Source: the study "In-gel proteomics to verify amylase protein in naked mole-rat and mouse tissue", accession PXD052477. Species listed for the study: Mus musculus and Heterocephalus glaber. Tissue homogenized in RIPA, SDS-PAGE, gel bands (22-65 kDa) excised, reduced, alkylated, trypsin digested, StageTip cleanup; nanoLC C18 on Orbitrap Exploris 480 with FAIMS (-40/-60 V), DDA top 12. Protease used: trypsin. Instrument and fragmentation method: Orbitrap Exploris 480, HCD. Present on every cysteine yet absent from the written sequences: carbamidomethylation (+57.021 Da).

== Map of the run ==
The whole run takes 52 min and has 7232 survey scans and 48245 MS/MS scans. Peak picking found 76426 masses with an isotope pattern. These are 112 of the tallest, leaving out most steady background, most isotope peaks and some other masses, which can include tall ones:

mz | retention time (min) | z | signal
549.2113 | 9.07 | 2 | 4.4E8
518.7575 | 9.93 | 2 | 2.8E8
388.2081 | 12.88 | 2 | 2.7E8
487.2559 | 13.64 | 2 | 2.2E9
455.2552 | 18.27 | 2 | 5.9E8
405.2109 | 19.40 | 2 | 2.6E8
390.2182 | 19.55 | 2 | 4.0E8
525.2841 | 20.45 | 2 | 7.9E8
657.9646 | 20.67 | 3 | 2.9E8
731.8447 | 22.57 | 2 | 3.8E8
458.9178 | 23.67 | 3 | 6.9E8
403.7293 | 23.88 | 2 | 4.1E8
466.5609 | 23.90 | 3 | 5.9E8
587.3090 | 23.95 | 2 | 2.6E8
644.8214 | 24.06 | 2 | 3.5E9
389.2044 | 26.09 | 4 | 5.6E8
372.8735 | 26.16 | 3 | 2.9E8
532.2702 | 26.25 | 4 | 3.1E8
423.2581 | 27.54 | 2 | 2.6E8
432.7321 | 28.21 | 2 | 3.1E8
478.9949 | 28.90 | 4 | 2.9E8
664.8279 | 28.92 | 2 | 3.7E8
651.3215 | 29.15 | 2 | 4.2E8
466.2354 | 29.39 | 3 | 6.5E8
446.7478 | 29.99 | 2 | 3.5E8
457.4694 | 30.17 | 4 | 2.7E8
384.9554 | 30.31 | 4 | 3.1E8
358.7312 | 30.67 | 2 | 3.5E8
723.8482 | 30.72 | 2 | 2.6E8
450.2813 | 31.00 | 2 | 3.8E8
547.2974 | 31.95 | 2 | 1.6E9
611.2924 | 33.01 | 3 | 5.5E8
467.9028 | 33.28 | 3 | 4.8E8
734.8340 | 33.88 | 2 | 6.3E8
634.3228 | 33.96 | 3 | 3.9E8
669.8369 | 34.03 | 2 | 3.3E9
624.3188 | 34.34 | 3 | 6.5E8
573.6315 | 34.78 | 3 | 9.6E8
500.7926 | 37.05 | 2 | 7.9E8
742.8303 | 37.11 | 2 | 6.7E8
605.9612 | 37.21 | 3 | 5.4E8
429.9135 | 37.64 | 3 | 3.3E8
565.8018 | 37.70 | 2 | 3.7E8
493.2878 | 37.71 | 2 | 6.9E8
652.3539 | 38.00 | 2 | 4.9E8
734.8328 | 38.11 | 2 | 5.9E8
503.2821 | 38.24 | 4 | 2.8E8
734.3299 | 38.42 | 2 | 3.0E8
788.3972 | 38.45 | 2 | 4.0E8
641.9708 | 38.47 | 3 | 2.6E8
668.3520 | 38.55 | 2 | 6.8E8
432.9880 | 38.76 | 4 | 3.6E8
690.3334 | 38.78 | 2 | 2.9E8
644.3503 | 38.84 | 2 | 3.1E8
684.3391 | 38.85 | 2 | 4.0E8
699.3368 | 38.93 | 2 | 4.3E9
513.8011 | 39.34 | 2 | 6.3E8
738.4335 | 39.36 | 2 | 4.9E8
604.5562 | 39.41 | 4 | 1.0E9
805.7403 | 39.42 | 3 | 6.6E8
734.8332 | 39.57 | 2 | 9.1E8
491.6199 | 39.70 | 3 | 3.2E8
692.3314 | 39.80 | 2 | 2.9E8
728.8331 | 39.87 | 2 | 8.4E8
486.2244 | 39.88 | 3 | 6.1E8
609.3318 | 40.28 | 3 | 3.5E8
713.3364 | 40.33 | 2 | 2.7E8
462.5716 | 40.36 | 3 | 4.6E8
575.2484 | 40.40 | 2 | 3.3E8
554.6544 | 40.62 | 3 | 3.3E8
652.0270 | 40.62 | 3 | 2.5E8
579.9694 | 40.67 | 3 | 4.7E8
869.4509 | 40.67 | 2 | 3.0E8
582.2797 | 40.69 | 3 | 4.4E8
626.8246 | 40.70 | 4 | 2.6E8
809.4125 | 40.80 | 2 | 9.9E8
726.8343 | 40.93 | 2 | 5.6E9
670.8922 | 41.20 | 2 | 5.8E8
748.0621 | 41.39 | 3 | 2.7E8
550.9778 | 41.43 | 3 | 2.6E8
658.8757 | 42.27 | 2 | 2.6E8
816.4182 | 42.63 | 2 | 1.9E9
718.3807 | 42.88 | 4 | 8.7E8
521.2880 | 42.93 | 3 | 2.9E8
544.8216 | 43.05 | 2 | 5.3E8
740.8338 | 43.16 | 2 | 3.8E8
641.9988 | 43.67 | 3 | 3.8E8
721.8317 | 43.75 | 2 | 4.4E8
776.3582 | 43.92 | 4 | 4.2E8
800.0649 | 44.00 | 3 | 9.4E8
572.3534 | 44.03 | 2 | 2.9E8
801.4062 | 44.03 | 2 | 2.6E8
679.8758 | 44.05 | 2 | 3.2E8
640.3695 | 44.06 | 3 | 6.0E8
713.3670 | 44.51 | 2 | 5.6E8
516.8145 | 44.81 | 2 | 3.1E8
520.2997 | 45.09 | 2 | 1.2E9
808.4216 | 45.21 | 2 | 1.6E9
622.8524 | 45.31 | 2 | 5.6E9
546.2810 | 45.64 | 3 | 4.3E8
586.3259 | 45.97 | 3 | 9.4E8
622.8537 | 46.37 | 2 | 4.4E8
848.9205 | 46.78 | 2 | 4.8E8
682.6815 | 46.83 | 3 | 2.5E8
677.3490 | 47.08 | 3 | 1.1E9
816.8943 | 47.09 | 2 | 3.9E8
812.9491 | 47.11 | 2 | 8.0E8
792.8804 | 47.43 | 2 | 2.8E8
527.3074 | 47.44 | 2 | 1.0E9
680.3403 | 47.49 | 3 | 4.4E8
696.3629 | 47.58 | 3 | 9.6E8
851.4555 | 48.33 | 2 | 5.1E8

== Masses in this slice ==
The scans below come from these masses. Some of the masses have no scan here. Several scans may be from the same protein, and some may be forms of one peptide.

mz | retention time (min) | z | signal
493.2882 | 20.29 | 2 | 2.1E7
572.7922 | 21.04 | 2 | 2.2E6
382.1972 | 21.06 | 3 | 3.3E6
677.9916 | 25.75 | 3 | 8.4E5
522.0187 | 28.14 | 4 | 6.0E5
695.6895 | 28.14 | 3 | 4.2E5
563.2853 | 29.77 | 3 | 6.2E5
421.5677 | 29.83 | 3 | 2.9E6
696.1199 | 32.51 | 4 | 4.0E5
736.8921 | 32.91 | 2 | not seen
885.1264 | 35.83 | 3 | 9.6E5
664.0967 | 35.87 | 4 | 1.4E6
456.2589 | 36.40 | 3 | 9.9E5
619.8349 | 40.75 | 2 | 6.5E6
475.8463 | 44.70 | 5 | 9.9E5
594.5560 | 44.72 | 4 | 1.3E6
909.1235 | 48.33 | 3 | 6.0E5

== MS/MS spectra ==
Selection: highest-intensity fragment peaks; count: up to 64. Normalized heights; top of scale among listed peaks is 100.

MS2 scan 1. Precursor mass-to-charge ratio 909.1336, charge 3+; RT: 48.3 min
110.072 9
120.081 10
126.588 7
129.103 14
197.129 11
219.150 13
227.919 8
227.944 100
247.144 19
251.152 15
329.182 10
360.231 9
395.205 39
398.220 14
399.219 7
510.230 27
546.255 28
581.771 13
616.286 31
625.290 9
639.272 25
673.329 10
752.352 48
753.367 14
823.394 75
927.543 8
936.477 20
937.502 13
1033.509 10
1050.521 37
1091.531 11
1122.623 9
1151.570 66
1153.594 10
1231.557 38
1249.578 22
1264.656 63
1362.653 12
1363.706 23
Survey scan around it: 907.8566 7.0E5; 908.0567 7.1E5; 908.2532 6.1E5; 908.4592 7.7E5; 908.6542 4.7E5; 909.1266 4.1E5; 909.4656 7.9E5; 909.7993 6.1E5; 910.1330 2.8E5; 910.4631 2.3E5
Top hit: VFLKGDSDNDASLVITNLALEDYGR, probability 99%
From: Hyaluronan and proteoglycan link protein 1 (Hapln1, G5AT32, Heterocephalus glaber)
Interpreted peaks: immonium F (120.081); a2 (219.150); b2 (247.144); ITN internal (329.182); b3 (360.231); y3 (395.205); y4 (510.230); b10++ (546.255); b11++ (581.771); b12-H2O++ (616.286); b12++ (625.290); y5 (639.272); y6 (752.352); y7 (823.394); y8 (936.477); y19++ (1033.509); y9 (1050.521); y10 (1151.570); b12-H2O (1231.557); b12 (1249.578); y11 (1264.656); b13 (1362.653); y12 (1363.706)

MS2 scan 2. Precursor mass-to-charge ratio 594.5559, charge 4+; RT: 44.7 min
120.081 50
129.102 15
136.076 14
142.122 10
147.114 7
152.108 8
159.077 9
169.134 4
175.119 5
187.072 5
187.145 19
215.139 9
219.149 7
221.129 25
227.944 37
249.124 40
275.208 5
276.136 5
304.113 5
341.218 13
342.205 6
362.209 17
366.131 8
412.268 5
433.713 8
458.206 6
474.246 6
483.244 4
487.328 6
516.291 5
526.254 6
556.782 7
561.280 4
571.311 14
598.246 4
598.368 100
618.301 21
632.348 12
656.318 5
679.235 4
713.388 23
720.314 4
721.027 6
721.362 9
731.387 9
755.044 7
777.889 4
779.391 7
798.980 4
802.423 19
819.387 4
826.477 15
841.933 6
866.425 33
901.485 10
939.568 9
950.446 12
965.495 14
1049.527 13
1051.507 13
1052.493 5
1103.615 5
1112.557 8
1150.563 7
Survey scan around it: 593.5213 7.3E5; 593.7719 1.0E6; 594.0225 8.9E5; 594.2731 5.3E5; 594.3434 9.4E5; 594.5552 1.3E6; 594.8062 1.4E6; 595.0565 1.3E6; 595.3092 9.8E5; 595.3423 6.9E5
Top hit: LTSDYLKEVDVFVSM(ox)GYHKK, probability 99%
From: Hyaluronan and proteoglycan link protein 1 (Hapln1, G5AT32, Heterocephalus glaber)
Interpreted peaks: immonium F (120.081); y1-H2O (129.102); immonium Y (136.076); y1 (147.114); a2 (187.145); b2 (215.139); y2 (275.208); TSD internal (304.113); SDY internal (366.131); y3 (412.268); y7++ (433.713); y8-H2O++ (474.246); y8++ (483.244); y9++ (556.782); y5 (632.348); y18+++ (721.027); y18+++ isotope (721.362); y13++ (777.889); y6 (779.391); y7-CH4SO (802.423); y14++ (841.933); y7 (866.425); y8-CH4SO (901.485); y8 (965.495); y9 (1112.557)

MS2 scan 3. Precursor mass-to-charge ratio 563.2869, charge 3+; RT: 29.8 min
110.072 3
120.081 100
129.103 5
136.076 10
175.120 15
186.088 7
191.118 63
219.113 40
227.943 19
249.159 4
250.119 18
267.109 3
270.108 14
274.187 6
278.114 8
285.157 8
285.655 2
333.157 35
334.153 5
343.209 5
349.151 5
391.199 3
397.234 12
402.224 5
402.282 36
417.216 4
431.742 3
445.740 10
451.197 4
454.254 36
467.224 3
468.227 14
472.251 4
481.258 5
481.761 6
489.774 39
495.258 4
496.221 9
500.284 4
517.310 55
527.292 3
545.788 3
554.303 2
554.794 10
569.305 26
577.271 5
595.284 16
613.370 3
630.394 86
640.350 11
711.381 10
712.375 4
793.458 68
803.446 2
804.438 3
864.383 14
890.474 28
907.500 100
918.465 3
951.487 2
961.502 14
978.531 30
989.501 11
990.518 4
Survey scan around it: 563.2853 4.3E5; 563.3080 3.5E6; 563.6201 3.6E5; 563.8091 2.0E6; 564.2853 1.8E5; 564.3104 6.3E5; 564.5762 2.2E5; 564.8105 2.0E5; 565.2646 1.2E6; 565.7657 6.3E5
Top hit: HELSQPGDLAAPEAPR, probability 90%
From: Spermatogenesis-associated protein 2-like protein (Spata2l, A0AAX6P3C8, Heterocephalus glaber)
Interpreted peaks: immonium H (110.072); y1 (175.120); b2 (267.109); y5++ (285.157); y3 (343.209); b4 (467.224); y4 (472.251); y5 (569.305); b5-H2O (577.271); b5 (595.284); y6 (640.350); y7 (711.381); b8 (864.383)

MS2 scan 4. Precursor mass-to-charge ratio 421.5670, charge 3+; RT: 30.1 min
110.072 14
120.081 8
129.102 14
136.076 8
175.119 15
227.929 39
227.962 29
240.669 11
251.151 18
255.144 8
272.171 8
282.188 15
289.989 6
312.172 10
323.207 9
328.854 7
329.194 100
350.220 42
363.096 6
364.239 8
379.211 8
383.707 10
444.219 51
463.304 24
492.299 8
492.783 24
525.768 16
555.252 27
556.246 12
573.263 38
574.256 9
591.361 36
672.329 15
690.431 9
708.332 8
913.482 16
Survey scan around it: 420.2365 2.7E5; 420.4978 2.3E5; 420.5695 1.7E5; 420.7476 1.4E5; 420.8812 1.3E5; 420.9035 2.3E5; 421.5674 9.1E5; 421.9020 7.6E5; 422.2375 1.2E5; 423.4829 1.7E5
Top hit: VIHIQVEN(deam)GPR, probability 99%
From: Hyaluronan and proteoglycan link protein 1 (Hapln1, G5AT32, Heterocephalus glaber)
Interpreted peaks: immonium H (110.072); y1 (175.119); IH internal (251.151); y2-NH3 (255.144); y2 (272.171); y3-NH3 (312.172); y3 (329.194); b3 (350.220); HIQ internal (379.211); y4 (444.219); b4 (463.304); y9++ (525.768); y5-H2O (555.252); y5-NH3 (556.246); y5 (573.263); b5 (591.361); y6 (672.329); b6 (690.431); y8 (913.482)

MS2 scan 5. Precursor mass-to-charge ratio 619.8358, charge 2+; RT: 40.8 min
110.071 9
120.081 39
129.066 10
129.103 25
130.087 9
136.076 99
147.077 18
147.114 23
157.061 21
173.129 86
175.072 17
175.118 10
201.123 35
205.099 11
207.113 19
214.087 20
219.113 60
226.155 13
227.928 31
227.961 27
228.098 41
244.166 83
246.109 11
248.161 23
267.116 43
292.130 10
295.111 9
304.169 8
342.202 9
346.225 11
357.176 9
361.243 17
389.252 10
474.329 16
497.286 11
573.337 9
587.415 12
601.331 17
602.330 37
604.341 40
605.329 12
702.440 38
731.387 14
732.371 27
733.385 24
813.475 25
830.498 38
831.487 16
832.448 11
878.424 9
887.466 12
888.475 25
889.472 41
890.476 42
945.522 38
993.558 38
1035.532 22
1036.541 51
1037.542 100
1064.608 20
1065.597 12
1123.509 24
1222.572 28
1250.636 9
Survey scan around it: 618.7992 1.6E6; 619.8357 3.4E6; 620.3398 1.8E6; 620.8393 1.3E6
Top hit: SSAYQDLLLTK, probability 99%
From: Regulator of G-protein signaling 6 isoform X1 (Rgs6, A0AAX6NUM5, Heterocephalus glaber)
Interpreted peaks: y1-H2O (129.103); y1-NH3 (130.087); immonium Y (136.076); a2 (147.077); y1 (147.114); b2-H2O (157.061); b2 (175.072); b3-H2O (228.098); b3 (246.109); y2 (248.161); DLL internal (342.202); QDL internal (357.176); y3 (361.243); y4 (474.329); y8++ (497.286); y5 (587.415); y6 (702.440); y7-NH3 (813.475); y7 (830.498); b8 (878.424); y8 (993.558); y9 (1064.608)

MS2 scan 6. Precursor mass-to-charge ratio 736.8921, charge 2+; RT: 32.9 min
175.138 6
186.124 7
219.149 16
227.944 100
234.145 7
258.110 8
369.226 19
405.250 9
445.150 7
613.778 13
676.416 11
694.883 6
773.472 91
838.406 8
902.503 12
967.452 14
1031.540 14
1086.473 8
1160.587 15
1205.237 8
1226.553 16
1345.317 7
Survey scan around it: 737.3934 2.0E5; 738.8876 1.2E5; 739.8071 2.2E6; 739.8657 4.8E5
Top hit: LAQEEEPPPLPPR, probability 99%
From: Spermatogenesis-associated protein 2-like protein (Spata2l, A0AAX6P3C8, Heterocephalus glaber)
Interpreted peaks: QE internal (258.110); y3 (369.226); PPPL internal (405.250); y6 (676.416); y7 (773.472); y8 (902.503); y9 (1031.540); y10 (1160.587)

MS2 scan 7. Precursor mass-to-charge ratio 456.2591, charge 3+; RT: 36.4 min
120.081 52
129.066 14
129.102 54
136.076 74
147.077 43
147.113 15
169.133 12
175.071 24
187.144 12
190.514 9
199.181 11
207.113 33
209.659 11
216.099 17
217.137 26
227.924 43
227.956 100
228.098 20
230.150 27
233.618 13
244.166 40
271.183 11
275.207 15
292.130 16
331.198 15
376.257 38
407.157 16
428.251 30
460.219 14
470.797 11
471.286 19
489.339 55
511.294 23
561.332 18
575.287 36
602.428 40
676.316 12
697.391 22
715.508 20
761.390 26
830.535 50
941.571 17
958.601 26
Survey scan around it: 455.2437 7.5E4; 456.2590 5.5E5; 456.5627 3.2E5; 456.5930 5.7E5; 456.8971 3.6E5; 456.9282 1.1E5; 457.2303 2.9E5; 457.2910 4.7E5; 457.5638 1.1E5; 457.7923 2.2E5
Against scan 5, this peptide measures about 128.10 Da heavier. Shared peaks include scan 5's b2 and y1. Shifted by that mass: scan 5's y2 to 376.257 (y3 here), y3 to 489.339 (y4 here), y4 to 602.428 (y5 here), y5 to 715.508 (y6 here), y6 to 830.535 (y7 here).
Top hit: SSAYQDLLLTKK, probability 99%
From: Regulator of G-protein signaling 6 isoform X1 (Rgs6, A0AAX6NUM5, Heterocephalus glaber)
Interpreted peaks: y1-H2O (129.102); immonium Y (136.076); a2 (147.077); y1 (147.113); b2 (175.071); b3-H2O (228.098); TK internal (230.150); y2 (275.207); YQ internal (292.130); y3 (376.257); YQD internal (407.157); y8-H2O++ (470.797); y8-NH3++ (471.286); y4 (489.339); y9++ (561.332); y5 (602.428); y6 (715.508); y7 (830.535); y8-NH3 (941.571); y8 (958.601)
Another precursor seems to contribute: IMNTFSVM(ox)PSPK, charge 3, m/z 456.56; its peaks: y2 (244.166); y3 (331.198); y4 (428.251); b4 (460.219); y5 (575.287); y7 (761.390)

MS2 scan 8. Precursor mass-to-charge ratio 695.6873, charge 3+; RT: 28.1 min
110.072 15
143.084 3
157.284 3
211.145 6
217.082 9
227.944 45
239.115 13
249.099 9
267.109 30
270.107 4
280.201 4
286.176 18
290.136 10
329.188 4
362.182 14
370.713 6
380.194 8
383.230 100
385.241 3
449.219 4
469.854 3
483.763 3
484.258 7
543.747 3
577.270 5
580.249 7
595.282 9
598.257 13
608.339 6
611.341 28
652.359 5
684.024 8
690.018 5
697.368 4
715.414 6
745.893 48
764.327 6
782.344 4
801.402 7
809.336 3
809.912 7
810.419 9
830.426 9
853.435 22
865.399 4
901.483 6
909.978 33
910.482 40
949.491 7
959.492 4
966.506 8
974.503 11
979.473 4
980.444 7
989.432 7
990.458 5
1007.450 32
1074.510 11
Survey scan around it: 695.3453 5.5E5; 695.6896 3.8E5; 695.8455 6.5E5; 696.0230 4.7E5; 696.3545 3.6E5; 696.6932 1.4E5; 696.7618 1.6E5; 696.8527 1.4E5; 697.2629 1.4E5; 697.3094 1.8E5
Compared with scan 3, this peptide measures about 397.20 Da heavier. The peaks in common include scan 3's b2 and b5. Shifted by that mass, divided by the ion's charge: that scan's y5 to 966.506 (y9 here), y5++ to 483.763 (y9++ here).
Top hit: HELSQPGDLAAPEAPRSPGR, probability 99%
From: Spermatogenesis-associated protein 2-like protein (Spata2l, A0AAX6P3C8, Heterocephalus glaber)
Interpreted peaks: immonium H (110.072); a2 (239.115); b2-H2O (249.099); b2 (267.109); PGD internal (270.107); y3 (329.188); b3-H2O (362.182); y7++ (370.713); b3 (380.194); b4-H2O (449.219); y9++ (483.763); b5-H2O (577.270); b5 (595.282); y12++ (611.341); y6-NH3 (652.359); precursor-NH3+++ (690.018); y14++ (697.368); y15++ (745.893); y16-NH3++ (801.402); y16++ (809.912); y16++ isotope (810.419); y17++ (853.435); y18++ (909.978); y18++ isotope (910.482); y9-NH3 (949.491); y9 (966.506); y19++ (974.503)

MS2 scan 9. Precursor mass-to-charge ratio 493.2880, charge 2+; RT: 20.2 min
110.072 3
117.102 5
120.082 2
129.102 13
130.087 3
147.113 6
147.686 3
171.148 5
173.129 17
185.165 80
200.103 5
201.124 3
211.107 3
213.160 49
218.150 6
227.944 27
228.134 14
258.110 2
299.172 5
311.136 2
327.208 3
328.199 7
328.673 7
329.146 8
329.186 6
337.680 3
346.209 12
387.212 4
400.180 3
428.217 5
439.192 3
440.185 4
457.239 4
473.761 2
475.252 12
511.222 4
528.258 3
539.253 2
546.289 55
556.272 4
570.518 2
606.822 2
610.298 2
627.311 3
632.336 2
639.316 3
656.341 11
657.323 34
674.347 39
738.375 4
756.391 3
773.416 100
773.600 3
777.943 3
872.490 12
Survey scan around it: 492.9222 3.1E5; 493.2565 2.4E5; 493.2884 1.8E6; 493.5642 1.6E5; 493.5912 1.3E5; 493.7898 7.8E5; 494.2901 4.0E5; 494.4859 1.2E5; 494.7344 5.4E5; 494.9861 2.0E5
Top hit: LVVQAEQAK, probability 99%
From: Hyaluronan and proteoglycan link protein 1 (Hapln1, G5AT32, Heterocephalus glaber)
Interpreted peaks: y1-H2O (129.102); y1-NH3 (130.087); y1 (147.113); a2 (185.165); QA internal (200.103); y2-NH3 (201.124); b2 (213.160); y2 (218.150); VQ internal (228.134); EQ internal (258.110); VQA internal (299.172); QAE-H2O internal (311.136); y3-H2O (328.199); y6-H2O++ (328.673); QAE internal (329.146); y3-NH3 (329.186); y6++ (337.680); y3 (346.209); y7++ (387.212); AEQA internal (400.180); VQAE internal (428.217); y4-H2O (457.239); y4 (475.252); y5 (546.289); y6-H2O (656.341); y6-NH3 (657.323); y6 (674.347); y7-NH3 (756.391); y7 (773.416); y8 (872.490)

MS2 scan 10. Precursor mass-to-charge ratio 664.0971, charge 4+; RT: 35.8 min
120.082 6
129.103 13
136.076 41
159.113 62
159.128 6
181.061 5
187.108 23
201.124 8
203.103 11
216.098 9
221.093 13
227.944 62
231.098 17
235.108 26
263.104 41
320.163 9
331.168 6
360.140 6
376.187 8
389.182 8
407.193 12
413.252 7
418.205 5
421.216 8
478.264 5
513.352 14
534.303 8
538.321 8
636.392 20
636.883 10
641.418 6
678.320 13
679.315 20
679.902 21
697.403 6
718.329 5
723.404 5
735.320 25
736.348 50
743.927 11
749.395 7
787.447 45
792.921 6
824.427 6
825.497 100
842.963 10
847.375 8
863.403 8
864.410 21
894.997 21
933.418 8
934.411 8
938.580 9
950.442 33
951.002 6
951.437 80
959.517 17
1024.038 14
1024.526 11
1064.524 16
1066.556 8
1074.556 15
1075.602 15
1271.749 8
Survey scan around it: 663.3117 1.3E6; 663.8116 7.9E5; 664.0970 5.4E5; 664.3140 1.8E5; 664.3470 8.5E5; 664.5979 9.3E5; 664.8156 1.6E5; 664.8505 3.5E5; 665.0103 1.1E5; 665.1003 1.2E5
Top hit: SVYGVTEESQSQSPVHIPSQPIRK, probability 98%
From: Regulator of G-protein signaling 6 isoform X1 (Rgs6, A0AAX6NUM5, Heterocephalus glaber)
Interpreted peaks: y1-H2O (129.103); immonium Y (136.076); a2 (159.113); b2 (187.108); VT internal (201.124); TE-CO internal (203.103); SQ internal (216.098); YG internal (221.093); TE internal (231.098); VYG internal (320.163); TEE internal (360.140); b4-H2O (389.182); b4 (407.193); y7++ (413.252); y4 (513.352); y9++ (538.321); y11++ (636.392); y5 (641.418); y12++ (679.902); b7-H2O (718.329); b7 (736.348); y13++ (743.927); y14++ (787.447); y7 (825.497); y15-NH3++ (842.963); b8-H2O (847.375); y16++ (894.997); b9-H2O (934.411); y8 (938.580); y17-NH3++ (951.002); y17++ (959.517); y18++ (1024.038); y19++ (1074.556); y11 (1271.749)

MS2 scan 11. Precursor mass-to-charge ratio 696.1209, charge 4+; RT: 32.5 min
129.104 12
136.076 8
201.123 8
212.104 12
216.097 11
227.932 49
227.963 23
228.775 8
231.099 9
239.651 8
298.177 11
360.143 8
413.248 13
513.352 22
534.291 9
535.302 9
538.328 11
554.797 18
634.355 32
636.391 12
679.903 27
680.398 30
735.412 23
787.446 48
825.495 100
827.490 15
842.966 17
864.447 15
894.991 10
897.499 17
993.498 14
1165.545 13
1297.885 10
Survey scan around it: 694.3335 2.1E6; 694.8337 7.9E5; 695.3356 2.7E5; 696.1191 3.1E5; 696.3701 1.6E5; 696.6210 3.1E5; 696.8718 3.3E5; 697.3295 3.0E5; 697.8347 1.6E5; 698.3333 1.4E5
Compared with scan 10, this peptide measures about 128.10 Da heavier. Recurring here: scan 10's y4, y7, y7++, y9++, y11++, y12++, y14++ and y16++. Moved by the same mass: that scan's b7 to 864.447 (b8 here).
Top hit: KSVYGVTEESQSQSPVHIPSQPIRK, probability 90%
From: Regulator of G-protein signaling 6 isoform X1 (Rgs6, A0AAX6NUM5, Heterocephalus glaber)
Interpreted peaks: y1-H2O (129.104); immonium Y (136.076); VT internal (201.123); SQ internal (216.097); TE internal (231.099); b3-NH3 (298.177); TEE internal (360.143); y7++ (413.248); y4 (513.352); y9++ (538.328); b6 (634.355); y11++ (636.391); y12++ (679.903); y12++ isotope (680.398); b7 (735.412); y14++ (787.446); y7 (825.495); y15-NH3++ (842.966); b8 (864.447); y16++ (894.991); b9 (993.498)

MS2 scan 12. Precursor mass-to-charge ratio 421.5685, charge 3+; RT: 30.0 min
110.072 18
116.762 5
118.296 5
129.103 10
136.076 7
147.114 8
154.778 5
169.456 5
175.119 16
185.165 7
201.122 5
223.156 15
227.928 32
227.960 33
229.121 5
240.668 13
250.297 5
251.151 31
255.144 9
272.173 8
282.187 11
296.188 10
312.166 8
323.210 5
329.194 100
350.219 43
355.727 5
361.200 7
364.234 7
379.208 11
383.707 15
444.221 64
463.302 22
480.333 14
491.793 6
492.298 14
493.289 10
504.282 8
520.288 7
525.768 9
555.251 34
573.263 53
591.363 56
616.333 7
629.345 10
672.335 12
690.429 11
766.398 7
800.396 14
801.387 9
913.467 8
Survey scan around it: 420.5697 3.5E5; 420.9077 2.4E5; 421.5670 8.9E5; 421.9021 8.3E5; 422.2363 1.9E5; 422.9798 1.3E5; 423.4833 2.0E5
The same precursor as scan 4 and at about the same time. Shared peaks include that scan's y1, y2, y3, y4, y5, y6, y8 and y9++.
Top hit: VIHIQVEN(deam)GPR, probability 99%
From: Hyaluronan and proteoglycan link protein 1 (Hapln1, G5AT32, Heterocephalus glaber)
Interpreted peaks: immonium H (110.072); y1 (175.119); a2 (185.165); VE-CO internal (201.122); IH-CO internal (223.156); VE internal (229.121); IH internal (251.151); y2-NH3 (255.144); y2 (272.173); b5++ (296.188); y3-NH3 (312.166); y3 (329.194); b3 (350.219); IHI internal (364.234); HIQ internal (379.208); y4 (444.221); b4 (463.302); y9++ (525.768); y5-H2O (555.251); y5 (573.263); b5 (591.363); y6 (672.335); b6 (690.429); y7 (800.396); y8 (913.467)

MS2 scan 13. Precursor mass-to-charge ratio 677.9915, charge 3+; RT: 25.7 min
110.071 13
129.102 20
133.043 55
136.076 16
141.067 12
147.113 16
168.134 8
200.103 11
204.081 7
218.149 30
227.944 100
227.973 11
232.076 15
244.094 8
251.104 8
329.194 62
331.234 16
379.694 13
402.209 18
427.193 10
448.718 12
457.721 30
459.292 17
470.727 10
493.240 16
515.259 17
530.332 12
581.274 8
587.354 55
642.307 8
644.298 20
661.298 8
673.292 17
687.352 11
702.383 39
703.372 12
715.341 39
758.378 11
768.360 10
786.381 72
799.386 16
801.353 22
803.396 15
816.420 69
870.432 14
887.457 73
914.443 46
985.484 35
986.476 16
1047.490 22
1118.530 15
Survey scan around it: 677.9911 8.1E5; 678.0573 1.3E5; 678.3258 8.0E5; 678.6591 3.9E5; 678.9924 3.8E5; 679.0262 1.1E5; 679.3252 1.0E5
Top hit: LTYHEAAQACANDGAQIAK, probability 99%
From: Hyaluronan and proteoglycan link protein 1 (Hapln1, G5AT32, Heterocephalus glaber)
Interpreted peaks: immonium H (110.071); y1-H2O (129.102); immonium C(cam) (133.043); immonium Y (136.076); y1 (147.113); AQ internal (200.103); AC-CO internal (204.081); y2 (218.149); AC internal (232.076); DGA internal (244.094); y3 (331.234); b8-H2O++ (448.718); b8++ (457.721); y4 (459.292); b9++ (493.240); b4 (515.259); y5 (530.332); y6 (587.354); b5 (644.298); y7 (702.383); b6 (715.341); a7 (758.378); b7-H2O (768.360); b7 (786.381); y8-NH3 (799.386); y8 (816.420); y9-NH3 (870.432); y9 (887.457); b8 (914.443); b9 (985.484); y10 (1047.490); y11 (1118.530)

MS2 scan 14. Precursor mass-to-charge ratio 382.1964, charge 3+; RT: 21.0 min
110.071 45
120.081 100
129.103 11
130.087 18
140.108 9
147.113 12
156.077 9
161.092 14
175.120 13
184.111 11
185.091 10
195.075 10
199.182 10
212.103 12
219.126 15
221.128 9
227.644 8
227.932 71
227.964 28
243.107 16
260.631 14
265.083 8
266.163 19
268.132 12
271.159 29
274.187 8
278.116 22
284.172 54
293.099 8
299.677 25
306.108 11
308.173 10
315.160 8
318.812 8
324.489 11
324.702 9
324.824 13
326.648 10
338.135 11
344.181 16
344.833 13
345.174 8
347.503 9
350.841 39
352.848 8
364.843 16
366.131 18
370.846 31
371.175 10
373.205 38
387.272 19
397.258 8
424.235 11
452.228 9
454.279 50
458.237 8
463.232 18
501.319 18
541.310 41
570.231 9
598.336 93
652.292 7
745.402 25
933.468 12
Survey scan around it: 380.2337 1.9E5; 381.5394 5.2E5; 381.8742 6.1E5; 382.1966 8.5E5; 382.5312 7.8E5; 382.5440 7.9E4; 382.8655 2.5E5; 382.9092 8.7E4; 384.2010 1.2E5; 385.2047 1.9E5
Top hit: NPSTFGSGLHK, probability 99%
From: Hyaluronan and proteoglycan link protein 1 (Hapln1, G5AT32, Heterocephalus glaber)
Interpreted peaks: immonium H (110.071); immonium F (120.081); y1-H2O (129.103); y1-NH3 (130.087); y1 (147.113); a2 (184.111); PS internal (185.091); b2-NH3 (195.075); b2 (212.103); y4-NH3++ (219.126); y4++ (227.644); y2-H2O (266.163); y5++ (271.159); y2 (284.172); GLH internal (308.173); y10+++ (344.181); y7++ (373.205); y3 (397.258); y4 (454.279); y9-H2O++ (458.237); y5 (541.310); y6 (598.336); y7 (745.402)

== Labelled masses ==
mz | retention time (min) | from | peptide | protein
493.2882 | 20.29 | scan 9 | LVVQAEQAK | Hapln1
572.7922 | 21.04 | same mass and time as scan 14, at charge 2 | NPSTFGSGLHK | Hapln1
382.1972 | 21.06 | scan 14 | NPSTFGSGLHK | Hapln1
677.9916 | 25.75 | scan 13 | LTYHEAAQACANDGAQIAK | Hapln1
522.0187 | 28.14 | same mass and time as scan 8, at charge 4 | HELSQPGDLAAPEAPRSPGR | Spata2l
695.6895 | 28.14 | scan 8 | HELSQPGDLAAPEAPRSPGR | Spata2l
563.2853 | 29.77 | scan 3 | HELSQPGDLAAPEAPR | Spata2l
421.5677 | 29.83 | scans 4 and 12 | VIHIQVEN(deam)GPR | Hapln1
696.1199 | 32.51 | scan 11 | KSVYGVTEESQSQSPVHIPSQPIRK | Rgs6
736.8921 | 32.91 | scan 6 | LAQEEEPPPLPPR | Spata2l
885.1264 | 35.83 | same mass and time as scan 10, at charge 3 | SVYGVTEESQSQSPVHIPSQPIRK | Rgs6
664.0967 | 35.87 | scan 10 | SVYGVTEESQSQSPVHIPSQPIRK | Rgs6
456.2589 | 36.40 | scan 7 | SSAYQDLLLTKK | Rgs6
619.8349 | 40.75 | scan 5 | SSAYQDLLLTK | Rgs6
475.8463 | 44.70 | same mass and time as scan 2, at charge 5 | LTSDYLKEVDVFVSM(ox)GYHKK | Hapln1
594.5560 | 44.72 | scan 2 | LTSDYLKEVDVFVSM(ox)GYHKK | Hapln1
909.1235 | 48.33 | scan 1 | VFLKGDSDNDASLVITNLALEDYGR | Hapln1

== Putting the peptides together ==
- Scans 1, 2, 4, 9, 12, 13 and 14: 6 peptides of Hyaluronan and proteoglycan link protein 1 (Hapln1, G5AT32, Heterocephalus glaber). These scans cover residues 29-48, 66-76, 84-103, 112-136 and 270-288 of its 354 residues.
- Scans 3, 6 and 8: 3 peptides of Spermatogenesis-associated protein 2-like protein (Spata2l, A0AAX6P3C8, Heterocephalus glaber). These scans cover residues 203-215 and 314-333 of its 427 residues.
- Scans 5, 7, 10 and 11: 4 peptides of Regulator of G-protein signaling 6 isoform X1 (Rgs6, A0AAX6NUM5, Heterocephalus glaber). These scans cover residues 231-255 and 444-455 of its 553 residues.